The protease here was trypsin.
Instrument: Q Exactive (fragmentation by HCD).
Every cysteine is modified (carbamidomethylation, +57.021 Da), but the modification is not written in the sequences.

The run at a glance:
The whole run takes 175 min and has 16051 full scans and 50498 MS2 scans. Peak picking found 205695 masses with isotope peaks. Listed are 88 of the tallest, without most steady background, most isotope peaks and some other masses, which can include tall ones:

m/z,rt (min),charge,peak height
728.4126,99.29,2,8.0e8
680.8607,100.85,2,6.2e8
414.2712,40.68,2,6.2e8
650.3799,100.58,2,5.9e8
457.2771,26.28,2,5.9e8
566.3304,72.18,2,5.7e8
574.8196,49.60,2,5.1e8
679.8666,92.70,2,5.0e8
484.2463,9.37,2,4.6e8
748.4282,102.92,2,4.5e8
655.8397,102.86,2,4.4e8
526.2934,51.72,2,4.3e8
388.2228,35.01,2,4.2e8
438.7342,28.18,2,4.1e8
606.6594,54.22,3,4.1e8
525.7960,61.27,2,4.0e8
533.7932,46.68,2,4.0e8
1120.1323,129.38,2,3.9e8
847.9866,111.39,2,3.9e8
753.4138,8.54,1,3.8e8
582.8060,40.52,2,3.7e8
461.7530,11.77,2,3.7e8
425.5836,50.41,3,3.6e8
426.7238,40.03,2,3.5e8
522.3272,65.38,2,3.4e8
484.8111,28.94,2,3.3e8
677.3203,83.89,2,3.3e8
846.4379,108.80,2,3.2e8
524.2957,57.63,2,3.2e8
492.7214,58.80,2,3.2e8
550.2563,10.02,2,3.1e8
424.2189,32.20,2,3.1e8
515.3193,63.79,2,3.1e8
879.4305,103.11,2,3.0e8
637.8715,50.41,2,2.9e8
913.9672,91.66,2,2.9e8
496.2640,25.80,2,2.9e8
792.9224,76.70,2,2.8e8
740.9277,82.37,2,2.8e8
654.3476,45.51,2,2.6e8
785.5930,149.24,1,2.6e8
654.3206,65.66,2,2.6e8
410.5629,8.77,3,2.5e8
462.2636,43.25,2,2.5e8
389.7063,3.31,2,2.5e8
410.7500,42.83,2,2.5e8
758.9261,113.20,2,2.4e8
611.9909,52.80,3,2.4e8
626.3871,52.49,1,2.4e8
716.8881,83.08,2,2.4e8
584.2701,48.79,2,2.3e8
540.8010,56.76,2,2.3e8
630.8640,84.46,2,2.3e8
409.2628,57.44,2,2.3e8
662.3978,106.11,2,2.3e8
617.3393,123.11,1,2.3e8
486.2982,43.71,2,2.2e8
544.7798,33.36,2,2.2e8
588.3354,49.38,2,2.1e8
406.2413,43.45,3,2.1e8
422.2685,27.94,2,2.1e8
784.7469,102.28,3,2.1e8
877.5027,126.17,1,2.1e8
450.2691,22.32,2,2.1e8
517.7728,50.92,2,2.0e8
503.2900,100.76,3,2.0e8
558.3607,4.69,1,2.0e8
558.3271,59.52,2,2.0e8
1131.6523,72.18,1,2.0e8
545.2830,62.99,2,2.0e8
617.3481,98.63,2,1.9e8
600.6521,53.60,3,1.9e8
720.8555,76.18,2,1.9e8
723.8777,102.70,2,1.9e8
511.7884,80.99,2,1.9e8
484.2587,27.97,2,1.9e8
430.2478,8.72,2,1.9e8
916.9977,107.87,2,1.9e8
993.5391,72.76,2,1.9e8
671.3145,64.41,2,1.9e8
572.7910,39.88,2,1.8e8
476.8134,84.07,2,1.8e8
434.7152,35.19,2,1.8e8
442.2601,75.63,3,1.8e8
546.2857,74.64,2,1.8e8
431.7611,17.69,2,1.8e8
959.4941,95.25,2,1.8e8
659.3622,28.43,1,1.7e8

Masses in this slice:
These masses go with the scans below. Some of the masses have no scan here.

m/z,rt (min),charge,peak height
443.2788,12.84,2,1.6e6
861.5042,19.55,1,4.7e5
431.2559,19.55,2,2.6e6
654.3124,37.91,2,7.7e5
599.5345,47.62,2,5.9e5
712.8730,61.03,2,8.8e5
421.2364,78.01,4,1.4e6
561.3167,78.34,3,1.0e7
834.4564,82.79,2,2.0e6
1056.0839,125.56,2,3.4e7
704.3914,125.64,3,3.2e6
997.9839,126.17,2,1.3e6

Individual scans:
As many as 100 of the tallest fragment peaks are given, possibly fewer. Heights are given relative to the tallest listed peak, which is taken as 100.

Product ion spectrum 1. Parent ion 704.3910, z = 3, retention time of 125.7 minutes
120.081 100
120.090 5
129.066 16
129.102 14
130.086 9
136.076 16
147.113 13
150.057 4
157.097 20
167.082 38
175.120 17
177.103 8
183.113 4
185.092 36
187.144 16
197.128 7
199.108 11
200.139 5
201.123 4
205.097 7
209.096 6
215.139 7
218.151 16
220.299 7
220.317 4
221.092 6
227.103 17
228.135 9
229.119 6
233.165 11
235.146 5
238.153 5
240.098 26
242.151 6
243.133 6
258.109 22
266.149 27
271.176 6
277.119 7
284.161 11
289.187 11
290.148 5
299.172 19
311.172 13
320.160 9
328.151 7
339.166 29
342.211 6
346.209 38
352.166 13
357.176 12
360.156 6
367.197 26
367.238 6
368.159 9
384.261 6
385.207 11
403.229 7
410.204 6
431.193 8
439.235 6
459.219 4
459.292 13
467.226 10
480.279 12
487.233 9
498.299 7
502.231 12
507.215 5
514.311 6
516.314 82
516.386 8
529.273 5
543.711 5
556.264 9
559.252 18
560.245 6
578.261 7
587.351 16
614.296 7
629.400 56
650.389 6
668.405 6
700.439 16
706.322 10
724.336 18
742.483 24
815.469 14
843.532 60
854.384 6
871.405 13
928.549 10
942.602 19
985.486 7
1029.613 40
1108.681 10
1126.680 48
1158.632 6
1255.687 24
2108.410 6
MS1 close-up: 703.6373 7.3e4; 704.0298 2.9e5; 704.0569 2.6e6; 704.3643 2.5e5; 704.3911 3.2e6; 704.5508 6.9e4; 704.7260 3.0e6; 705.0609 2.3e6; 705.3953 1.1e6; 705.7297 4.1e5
Peptide: EQVYGFFIPSVTLIGIGAAK as its M+1 isotope (confident, 99%)
Explained peaks:
y1: 147.113
y2: 218.151
y3: 289.187
y4: 346.209
y5: 459.292
y6: 516.314
y7: 629.400
y8: 742.483
y9: 843.532
y10: 942.602
y12: 1126.680
b2: 258.109
b3: 357.176
b6: 724.336
b7: 871.405
y1-H2O: 129.102
y1-NH3: 130.086
y2-H2O: 200.139
y2-NH3: 201.123
y3-H2O: 271.176
y12-H2O: 1108.681
b2-H2O: 240.098
b3-H2O: 339.166
b4-H2O: 502.231
b5-H2O: 559.252
b6-H2O: 706.322
int. GA: 129.066
int. PS-CO: 157.097
int. PS-H2O: 167.082
int. GF-CO: 177.103
int. PS: 185.092
int. TL-CO: 187.144
int. TL-H2O: 197.128
int. GF: 205.097
int. TL: 215.139
int. YG: 221.092
int. QV: 228.135
int. IGA: 242.151
int. PSV-H2O: 266.149
int. PSV: 284.161
int. GIGA: 299.172
int. VYG: 320.160
int. GFF: 352.166
int. YGF: 368.159
int. PSVT: 385.207
imm(F): 120.081
imm(Y): 136.076

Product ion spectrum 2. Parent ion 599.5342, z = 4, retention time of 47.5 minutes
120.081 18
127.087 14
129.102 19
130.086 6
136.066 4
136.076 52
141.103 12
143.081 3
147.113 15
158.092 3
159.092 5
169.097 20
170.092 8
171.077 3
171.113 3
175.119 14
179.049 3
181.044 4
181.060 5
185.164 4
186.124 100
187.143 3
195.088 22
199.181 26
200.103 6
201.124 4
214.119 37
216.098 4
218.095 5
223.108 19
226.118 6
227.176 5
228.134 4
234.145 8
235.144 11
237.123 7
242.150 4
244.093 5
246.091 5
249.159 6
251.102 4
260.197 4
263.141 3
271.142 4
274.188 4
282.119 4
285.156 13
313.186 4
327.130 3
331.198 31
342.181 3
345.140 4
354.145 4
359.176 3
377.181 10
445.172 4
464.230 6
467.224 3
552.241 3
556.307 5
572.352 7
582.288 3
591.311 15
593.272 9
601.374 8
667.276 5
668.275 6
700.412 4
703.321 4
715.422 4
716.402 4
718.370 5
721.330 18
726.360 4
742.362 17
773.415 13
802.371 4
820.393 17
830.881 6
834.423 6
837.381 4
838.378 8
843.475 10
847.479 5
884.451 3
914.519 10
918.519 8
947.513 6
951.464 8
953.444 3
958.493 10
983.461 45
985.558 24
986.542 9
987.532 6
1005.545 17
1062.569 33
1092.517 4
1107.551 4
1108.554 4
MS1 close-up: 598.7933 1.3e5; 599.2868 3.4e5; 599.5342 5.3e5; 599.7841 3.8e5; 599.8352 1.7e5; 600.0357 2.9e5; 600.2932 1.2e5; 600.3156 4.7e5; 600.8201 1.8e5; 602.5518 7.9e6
Peptide: IIQDTYGGMGNHGGGAFSGKDPSK as its M+1 isotope (probable, 90%)
Explained peaks:
y1: 147.113
y2: 234.145
y3: 331.198
y7: 718.370
y12: 1107.551
y17++: 802.371
y18++: 830.881
b2: 227.176
y1-H2O: 129.102
y1-NH3: 130.086
y3-H2O: 313.186
y5-H2O: 556.307
a2: 199.181
imm(F): 120.081
imm(Y): 136.076
y12 iso1: 1108.554

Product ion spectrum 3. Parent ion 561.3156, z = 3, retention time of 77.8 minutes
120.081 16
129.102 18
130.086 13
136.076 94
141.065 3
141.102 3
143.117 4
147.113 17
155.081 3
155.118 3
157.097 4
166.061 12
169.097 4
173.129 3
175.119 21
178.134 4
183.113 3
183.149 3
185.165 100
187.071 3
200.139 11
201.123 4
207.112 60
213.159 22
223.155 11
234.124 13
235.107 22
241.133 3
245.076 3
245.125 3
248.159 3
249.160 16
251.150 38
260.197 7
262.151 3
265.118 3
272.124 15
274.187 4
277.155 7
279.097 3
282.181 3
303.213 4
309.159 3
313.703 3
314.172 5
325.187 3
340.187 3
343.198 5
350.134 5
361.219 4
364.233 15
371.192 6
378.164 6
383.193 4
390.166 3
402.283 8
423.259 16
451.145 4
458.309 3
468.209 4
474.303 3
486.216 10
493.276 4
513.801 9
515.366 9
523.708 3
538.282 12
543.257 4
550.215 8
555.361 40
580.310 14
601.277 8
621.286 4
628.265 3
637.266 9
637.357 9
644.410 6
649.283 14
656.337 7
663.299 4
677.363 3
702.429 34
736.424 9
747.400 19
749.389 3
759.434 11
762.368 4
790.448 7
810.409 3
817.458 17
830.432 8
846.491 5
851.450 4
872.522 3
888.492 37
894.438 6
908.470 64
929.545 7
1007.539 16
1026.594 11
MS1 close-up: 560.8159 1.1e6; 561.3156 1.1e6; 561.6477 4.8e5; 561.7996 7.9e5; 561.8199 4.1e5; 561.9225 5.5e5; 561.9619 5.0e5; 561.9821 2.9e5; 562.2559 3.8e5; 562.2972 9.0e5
Peptide: IHIYEPGLDELVKR (confident, 99%)
Explained peaks:
y1: 175.119
y2: 303.213
y3: 402.283
y4: 515.366
y5: 644.410
y6: 759.434
y7: 872.522
y8: 929.545
y9: 1026.594
y9++: 513.801
b2: 251.150
b3: 364.233
b5: 656.337
b7: 810.409
y5-H2O++: 313.703
a2: 223.155
int. PGLD: 383.193
int. YEP: 390.166
int. HIYE: 543.257
imm(Y): 136.076
Probable co-eluting peptide: IVGDVVDYIK, charge 2, m/z 560.82; its peaks: y1 147.113, b2 213.159, y2 260.197, y3 423.259, y5 637.357, y6 736.424, y7 851.450, y8 908.470, y9 1007.539

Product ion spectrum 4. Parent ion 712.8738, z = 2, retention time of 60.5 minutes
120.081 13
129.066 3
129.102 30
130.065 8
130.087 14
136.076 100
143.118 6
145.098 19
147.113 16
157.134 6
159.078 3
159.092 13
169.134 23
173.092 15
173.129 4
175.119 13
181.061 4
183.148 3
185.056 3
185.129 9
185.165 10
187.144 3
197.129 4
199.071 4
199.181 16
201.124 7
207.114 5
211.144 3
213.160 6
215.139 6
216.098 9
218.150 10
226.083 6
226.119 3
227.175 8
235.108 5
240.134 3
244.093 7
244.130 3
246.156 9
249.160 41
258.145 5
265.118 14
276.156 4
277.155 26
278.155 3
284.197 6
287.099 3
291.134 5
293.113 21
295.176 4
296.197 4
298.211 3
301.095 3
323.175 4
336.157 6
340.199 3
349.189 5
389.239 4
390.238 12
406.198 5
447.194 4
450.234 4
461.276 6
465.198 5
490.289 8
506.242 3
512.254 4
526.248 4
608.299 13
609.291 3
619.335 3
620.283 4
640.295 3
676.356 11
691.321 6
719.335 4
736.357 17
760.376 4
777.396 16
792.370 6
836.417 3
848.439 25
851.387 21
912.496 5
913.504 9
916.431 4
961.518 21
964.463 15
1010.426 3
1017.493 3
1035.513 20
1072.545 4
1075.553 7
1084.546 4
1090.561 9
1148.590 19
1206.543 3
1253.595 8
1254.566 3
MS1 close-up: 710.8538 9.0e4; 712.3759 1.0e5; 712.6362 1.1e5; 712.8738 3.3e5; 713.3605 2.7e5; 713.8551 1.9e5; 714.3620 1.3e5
Peptide: YILALDQGTTSSR (possible, 50%) or YLLAIDQGTTSSR (possible, 50%)
Leucine and isoleucine cannot be told apart here.
Explained peaks under the best match:
y1: 175.119
y3: 349.189
y4: 450.234
y6: 608.299
y7: 736.357
y8: 851.387
y9: 964.463
y10: 1035.513
y11: 1148.590
b2: 277.155
b3: 390.238
b4: 461.276
y7-NH3: 719.335
y10-H2O: 1017.493
a2: 249.160
int. ILA: 298.211
imm(Y): 136.076

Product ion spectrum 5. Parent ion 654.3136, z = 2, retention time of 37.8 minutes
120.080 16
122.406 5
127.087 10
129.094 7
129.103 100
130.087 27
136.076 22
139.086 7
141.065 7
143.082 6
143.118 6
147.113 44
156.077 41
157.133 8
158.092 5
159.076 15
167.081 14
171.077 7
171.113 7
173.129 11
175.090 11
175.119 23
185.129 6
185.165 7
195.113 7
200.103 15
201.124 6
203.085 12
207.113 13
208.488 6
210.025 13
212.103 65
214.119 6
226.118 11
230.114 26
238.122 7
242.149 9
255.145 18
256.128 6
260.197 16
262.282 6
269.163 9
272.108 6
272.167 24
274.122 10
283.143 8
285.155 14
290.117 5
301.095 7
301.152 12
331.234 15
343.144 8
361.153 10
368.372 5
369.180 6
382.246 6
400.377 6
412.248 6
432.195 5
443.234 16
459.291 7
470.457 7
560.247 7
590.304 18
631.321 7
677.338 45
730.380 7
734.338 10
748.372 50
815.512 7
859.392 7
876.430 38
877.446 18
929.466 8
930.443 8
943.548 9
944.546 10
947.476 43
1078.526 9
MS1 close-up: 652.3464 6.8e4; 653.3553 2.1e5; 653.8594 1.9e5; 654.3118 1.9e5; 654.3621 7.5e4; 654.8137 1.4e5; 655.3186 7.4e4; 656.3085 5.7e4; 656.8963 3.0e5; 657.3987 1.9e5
Peptide: ASAMAQASFGNPR (confident, 99%)
Explained peaks:
y1: 175.119
y2: 272.167
y4: 443.234
y5: 590.304
y6: 677.338
y7: 748.372
y8: 876.430
y9: 947.476
y10: 1078.526
b2: 159.076
b3: 230.114
b4: 361.153
b5: 432.195
b6: 560.247
y1-NH3: 158.092
y2-NH3: 255.145
y8-NH3: 859.392
y9-H2O: 929.466
y9-NH3: 930.443
b2-H2O: 141.065
b3-H2O: 212.103
b4-H2O: 343.144
int. AM-CO: 175.090
int. AQ: 200.103
int. AM: 203.085
int. SAM-H2O: 272.108
int. AMA: 274.122
int. SAM: 290.117
imm(F): 120.080

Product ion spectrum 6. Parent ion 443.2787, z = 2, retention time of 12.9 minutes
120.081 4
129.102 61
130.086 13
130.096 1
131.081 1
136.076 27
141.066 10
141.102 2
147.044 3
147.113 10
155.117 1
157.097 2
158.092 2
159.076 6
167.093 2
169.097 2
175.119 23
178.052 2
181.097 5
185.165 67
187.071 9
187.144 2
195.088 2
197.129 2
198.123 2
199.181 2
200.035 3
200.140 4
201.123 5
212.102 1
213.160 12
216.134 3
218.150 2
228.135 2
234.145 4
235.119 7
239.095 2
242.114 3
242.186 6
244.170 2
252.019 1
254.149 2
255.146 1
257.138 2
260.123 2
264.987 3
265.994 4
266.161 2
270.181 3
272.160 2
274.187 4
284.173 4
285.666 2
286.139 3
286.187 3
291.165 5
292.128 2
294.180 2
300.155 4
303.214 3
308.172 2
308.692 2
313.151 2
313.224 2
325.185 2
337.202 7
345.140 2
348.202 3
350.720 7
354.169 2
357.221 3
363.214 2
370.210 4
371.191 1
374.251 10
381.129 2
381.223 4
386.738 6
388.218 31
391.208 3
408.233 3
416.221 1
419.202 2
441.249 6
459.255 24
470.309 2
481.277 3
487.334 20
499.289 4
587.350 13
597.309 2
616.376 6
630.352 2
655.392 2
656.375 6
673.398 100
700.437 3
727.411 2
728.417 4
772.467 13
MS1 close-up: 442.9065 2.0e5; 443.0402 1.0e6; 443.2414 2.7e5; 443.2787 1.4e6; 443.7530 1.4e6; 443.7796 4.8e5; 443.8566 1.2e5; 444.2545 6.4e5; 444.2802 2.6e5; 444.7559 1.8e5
Peptide: LVGEIAKR (confident, 99%)
Explained peaks:
y1: 175.119
y2: 303.214
y3: 374.251
y4: 487.334
y4++: 244.170
y5: 616.376
y5++: 308.692
y6: 673.398
y6++: 337.202
y7: 772.467
y7++: 386.738
b2: 213.160
b3: 270.181
y1-NH3: 158.092
y2-NH3: 286.187
y3-NH3: 357.221
y4-NH3: 470.309
y6-H2O: 655.392
y6-NH3: 656.375
a2: 185.165
a3: 242.186
int. VG-CO: 129.102
int. VG: 157.097
int. GE-CO: 159.076
int. GE: 187.071
int. AK: 200.140
int. VGE: 286.139
int. GEI: 300.155
int. IAK: 313.224
int. GEIA: 371.191

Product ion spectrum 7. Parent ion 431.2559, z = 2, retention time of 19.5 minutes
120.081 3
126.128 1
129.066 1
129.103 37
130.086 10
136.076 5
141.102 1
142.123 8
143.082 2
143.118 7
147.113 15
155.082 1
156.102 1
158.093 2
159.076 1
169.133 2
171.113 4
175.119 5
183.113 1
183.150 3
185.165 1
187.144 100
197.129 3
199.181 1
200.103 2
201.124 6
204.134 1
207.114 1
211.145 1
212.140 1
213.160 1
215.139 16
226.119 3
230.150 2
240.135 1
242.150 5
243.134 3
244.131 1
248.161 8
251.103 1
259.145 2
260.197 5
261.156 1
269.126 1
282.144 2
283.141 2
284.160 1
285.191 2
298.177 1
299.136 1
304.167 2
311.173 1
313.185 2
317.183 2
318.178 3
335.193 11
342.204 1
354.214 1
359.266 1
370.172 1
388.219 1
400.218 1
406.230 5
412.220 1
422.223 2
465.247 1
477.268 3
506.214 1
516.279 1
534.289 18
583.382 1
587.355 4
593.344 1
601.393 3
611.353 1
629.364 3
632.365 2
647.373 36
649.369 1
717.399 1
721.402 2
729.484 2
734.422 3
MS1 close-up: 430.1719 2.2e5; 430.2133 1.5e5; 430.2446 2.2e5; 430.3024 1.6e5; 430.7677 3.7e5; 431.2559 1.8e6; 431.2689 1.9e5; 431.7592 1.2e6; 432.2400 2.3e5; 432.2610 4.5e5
Peptide: TILGAASTK (confident, 99%)
Explained peaks:
y1: 147.113
y2: 248.161
y3: 335.193
y4: 406.230
y5: 477.268
y6: 534.289
y7: 647.373
b2: 215.139
y1-H2O: 129.103
y1-NH3: 130.086
y2-H2O: 230.150
y3-H2O: 317.183
y4-H2O: 388.219
y6-H2O: 516.279
y7-H2O: 629.364
b2-H2O: 197.129
a2: 187.144
int. GA: 129.066
int. AA: 143.082
int. LG-CO: 143.118
int. AS: 159.076
int. LG: 171.113
int. GAA: 200.103
int. LGA: 242.150
int. LGAA: 313.185

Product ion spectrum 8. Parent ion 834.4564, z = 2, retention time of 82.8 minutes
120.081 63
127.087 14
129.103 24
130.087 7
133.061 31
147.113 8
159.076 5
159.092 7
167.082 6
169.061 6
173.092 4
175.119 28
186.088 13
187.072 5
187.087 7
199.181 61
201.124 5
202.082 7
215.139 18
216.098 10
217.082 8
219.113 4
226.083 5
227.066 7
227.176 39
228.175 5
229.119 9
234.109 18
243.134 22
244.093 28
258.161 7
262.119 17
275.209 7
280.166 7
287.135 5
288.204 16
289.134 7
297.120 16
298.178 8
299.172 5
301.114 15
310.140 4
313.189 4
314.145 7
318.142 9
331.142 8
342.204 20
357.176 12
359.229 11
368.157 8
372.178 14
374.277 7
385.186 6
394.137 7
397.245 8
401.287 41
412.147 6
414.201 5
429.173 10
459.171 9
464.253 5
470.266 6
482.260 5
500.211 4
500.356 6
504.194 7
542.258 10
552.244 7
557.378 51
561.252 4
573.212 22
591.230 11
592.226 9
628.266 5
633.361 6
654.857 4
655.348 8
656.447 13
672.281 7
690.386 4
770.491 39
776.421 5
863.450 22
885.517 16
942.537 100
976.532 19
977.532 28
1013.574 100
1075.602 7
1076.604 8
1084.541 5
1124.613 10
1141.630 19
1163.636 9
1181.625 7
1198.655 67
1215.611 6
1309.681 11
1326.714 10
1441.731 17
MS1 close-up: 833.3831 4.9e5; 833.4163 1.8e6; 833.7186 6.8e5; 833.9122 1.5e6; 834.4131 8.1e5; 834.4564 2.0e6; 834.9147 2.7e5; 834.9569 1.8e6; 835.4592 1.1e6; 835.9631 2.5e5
Peptide: ILDQGQAGDNVGVLLR (confident, 99%)
Explained peaks:
y1: 175.119
y2: 288.204
y3: 401.287
y4: 500.356
y5: 557.378
y6: 656.447
y7: 770.491
y8: 885.517
y9: 942.537
y10: 1013.574
y11: 1141.630
y12: 1198.655
y13: 1326.714
y14: 1441.731
b2: 227.176
b3: 342.204
b4: 470.266
b6: 655.348
y11-NH3: 1124.613
y12-NH3: 1181.625
y13-NH3: 1309.681
y13-H2O++: 654.857
a2: 199.181
int. QG: 186.088
int. LD-CO: 201.124
int. DQ-CO: 216.098
int. LD: 229.119
int. DQ: 244.093
int. DQG: 301.114
int. QGQ: 314.145
int. LDQ: 357.176
int. QGQA: 385.186
int. LDQG: 414.201
int. DQGQ: 429.173

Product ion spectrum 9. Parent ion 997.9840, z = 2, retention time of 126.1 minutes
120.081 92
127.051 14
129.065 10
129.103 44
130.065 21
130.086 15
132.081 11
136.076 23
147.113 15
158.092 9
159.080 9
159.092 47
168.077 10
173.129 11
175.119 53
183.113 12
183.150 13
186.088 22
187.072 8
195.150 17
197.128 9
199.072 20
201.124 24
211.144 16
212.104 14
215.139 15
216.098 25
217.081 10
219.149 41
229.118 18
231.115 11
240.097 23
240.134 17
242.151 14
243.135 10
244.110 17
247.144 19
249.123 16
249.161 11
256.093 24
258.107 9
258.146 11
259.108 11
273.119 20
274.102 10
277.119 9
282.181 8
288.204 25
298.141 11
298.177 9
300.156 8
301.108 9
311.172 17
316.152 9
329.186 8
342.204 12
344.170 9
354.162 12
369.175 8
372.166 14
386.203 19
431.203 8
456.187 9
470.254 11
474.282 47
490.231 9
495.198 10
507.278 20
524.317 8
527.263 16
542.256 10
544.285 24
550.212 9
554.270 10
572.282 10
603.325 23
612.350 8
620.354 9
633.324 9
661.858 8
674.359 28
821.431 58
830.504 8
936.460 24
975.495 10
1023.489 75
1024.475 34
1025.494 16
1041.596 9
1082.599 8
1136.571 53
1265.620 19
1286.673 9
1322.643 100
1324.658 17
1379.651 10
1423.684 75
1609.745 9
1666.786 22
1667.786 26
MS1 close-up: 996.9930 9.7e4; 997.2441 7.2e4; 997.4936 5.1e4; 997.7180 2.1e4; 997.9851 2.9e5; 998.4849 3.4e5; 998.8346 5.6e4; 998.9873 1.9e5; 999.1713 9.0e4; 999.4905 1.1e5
Peptide: LSQGWTGELSDFAEWLR (confident, 99%)
Explained peaks:
y1: 175.119
y2: 288.204
y3: 474.282
y4: 603.325
y5: 674.359
y6: 821.431
y7: 936.460
y8: 1023.489
y9: 1136.571
y10: 1265.620
y11: 1322.643
y12: 1423.684
y14: 1666.786
b2: 201.124
b3: 329.186
b4: 386.203
b5: 572.282
y1-NH3: 158.092
b2-H2O: 183.113
b3-H2O: 311.172
b4-NH3: 369.175
b5-H2O: 554.270
a2: 173.129
a5: 544.285
int. QG: 186.088
int. GE: 187.072
int. EL-CO: 215.139
int. SQ: 216.098
int. EL: 243.135
int. GW: 244.110
int. SQG: 273.119
int. LSD-H2O: 298.141
int. GEL: 300.156
int. LSD: 316.152
int. QGW: 372.166
imm(F): 120.081
imm(W): 159.092
y14 iso1: 1667.786

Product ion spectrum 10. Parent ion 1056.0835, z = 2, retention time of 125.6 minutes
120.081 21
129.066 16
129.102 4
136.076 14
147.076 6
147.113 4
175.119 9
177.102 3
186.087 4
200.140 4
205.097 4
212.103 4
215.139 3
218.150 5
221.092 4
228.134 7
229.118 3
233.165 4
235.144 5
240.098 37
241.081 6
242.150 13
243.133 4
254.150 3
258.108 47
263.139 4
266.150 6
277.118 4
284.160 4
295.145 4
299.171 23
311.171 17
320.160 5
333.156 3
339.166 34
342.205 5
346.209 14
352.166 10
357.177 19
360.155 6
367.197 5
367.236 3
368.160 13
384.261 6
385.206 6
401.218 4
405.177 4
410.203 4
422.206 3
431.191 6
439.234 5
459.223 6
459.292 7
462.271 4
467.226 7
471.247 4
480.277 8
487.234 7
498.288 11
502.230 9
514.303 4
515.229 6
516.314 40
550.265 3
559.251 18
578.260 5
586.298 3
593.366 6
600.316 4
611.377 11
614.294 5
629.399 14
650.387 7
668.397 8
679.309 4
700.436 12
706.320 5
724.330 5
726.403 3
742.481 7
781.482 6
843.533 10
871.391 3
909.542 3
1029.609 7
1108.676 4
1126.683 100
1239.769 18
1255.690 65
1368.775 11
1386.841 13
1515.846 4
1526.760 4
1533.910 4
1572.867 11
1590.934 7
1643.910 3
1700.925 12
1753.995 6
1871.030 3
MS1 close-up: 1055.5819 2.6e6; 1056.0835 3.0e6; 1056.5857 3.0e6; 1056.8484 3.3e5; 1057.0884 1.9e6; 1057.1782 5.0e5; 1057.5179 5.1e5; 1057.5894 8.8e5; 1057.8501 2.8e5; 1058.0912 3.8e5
Peptide: EQVYGFFIPSVTLIGIGAAK as its M+1 isotope (confident, 99%)
Explained peaks:
y1: 147.113
y2: 218.150
y4: 346.209
y5: 459.292
y6: 516.314
y7: 629.399
y8: 742.481
y9: 843.533
y12: 1126.683
y13: 1239.769
y14: 1386.841
y15: 1533.910
y16: 1590.934
y17: 1753.995
b2: 258.108
b3: 357.177
b6: 724.330
b7: 871.391
y1-H2O: 129.102
y2-H2O: 200.140
y12-H2O: 1108.676
y13-H2O++: 611.377
b2-H2O: 240.098
b2-NH3: 241.081
b3-H2O: 339.166
b4-H2O: 502.230
b5-H2O: 559.251
b6-H2O: 706.320
int. GA: 129.066
int. GF-CO: 177.102
int. GF: 205.097
int. TL: 215.139
int. YG: 221.092
int. QV: 228.134
int. VY-CO: 235.144
int. IGA: 242.150
int. VY: 263.139
int. PSV-H2O: 266.150
int. PSV: 284.160
int. FF: 295.145
int. GIGA: 299.171
int. VYG: 320.160
int. GFF: 352.166
int. YGF: 368.160
int. PSVT: 385.206
int. VYGF: 467.226
int. YGFF: 515.229
imm(F): 120.081
imm(Y): 136.076

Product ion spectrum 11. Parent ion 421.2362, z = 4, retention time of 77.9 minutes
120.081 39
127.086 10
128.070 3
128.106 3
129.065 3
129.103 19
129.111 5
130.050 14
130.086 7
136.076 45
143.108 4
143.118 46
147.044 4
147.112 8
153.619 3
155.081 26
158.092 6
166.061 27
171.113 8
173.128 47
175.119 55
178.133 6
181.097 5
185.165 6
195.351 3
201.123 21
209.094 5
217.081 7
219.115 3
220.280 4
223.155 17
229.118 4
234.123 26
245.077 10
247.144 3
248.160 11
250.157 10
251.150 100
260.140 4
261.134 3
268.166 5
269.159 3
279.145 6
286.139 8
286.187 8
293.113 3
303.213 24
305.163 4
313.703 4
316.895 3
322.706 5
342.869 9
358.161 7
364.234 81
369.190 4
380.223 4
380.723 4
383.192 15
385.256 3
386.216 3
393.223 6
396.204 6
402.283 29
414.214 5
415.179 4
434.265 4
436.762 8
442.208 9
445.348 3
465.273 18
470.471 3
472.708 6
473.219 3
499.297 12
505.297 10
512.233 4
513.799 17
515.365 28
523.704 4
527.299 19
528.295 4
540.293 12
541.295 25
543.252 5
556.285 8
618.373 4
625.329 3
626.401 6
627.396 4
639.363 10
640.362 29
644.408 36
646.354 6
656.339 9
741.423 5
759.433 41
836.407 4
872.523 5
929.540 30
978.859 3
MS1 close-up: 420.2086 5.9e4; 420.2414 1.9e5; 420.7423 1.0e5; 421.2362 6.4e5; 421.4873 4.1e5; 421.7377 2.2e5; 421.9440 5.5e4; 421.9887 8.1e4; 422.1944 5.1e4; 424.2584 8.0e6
Same neutral mass as scan 3, in a different charge state and at about the same time. Shared peaks include scan 3's y2, y3, y4, y5, y6, y7, y8 and y9++.
Peptide: IHIYEPGLDELVKR (confident, 99%)
Explained peaks:
y1: 175.119
y2: 303.213
y3: 402.283
y4: 515.365
y5: 644.408
y5++: 322.706
y6: 759.433
y6++: 380.223
y7: 872.523
y7++: 436.762
y8: 929.540
y8++: 465.273
y9++: 513.799
y9+++: 342.869
b2: 251.150
b3: 364.234
b4: 527.299
b5: 656.339
y1-NH3: 158.092
y2-NH3: 286.187
y3-NH3: 385.256
y5-H2O: 626.401
y5-H2O++: 313.703
y6-H2O: 741.423
a2: 223.155
int. PG-CO: 127.086
int. GL-CO: 143.118
int. PG: 155.081
int. GL: 171.113
int. LD-CO: 201.123
int. DE-CO: 217.081
int. LD: 229.118
int. DE: 245.077
int. PGL: 268.166
int. GLD: 286.139
int. YE: 293.113
int. LDE: 358.161
int. PGLD: 383.192
int. HIY: 414.214
int. GLDE: 415.179
int. PGLDE: 512.233
int. HIYE: 543.252
imm(Y): 136.076

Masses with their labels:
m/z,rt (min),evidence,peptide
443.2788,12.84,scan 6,LVGEIAKR
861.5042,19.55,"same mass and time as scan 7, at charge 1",TILGAASTK
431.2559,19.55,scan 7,TILGAASTK
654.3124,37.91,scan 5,ASAMAQASFGNPR
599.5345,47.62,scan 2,IIQDTYGGMGNHGGGAFSGKDPSK as its M+1 isotope
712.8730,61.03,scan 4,YILALDQGTTSSR (I or L uncertain)
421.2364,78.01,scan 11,IHIYEPGLDELVKR
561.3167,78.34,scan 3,IHIYEPGLDELVKR
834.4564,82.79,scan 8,ILDQGQAGDNVGVLLR
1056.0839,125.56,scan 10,EQVYGFFIPSVTLIGIGAAK as its M+1 isotope
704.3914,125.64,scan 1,EQVYGFFIPSVTLIGIGAAK as its M+1 isotope
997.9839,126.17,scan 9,LSQGWTGELSDFAEWLR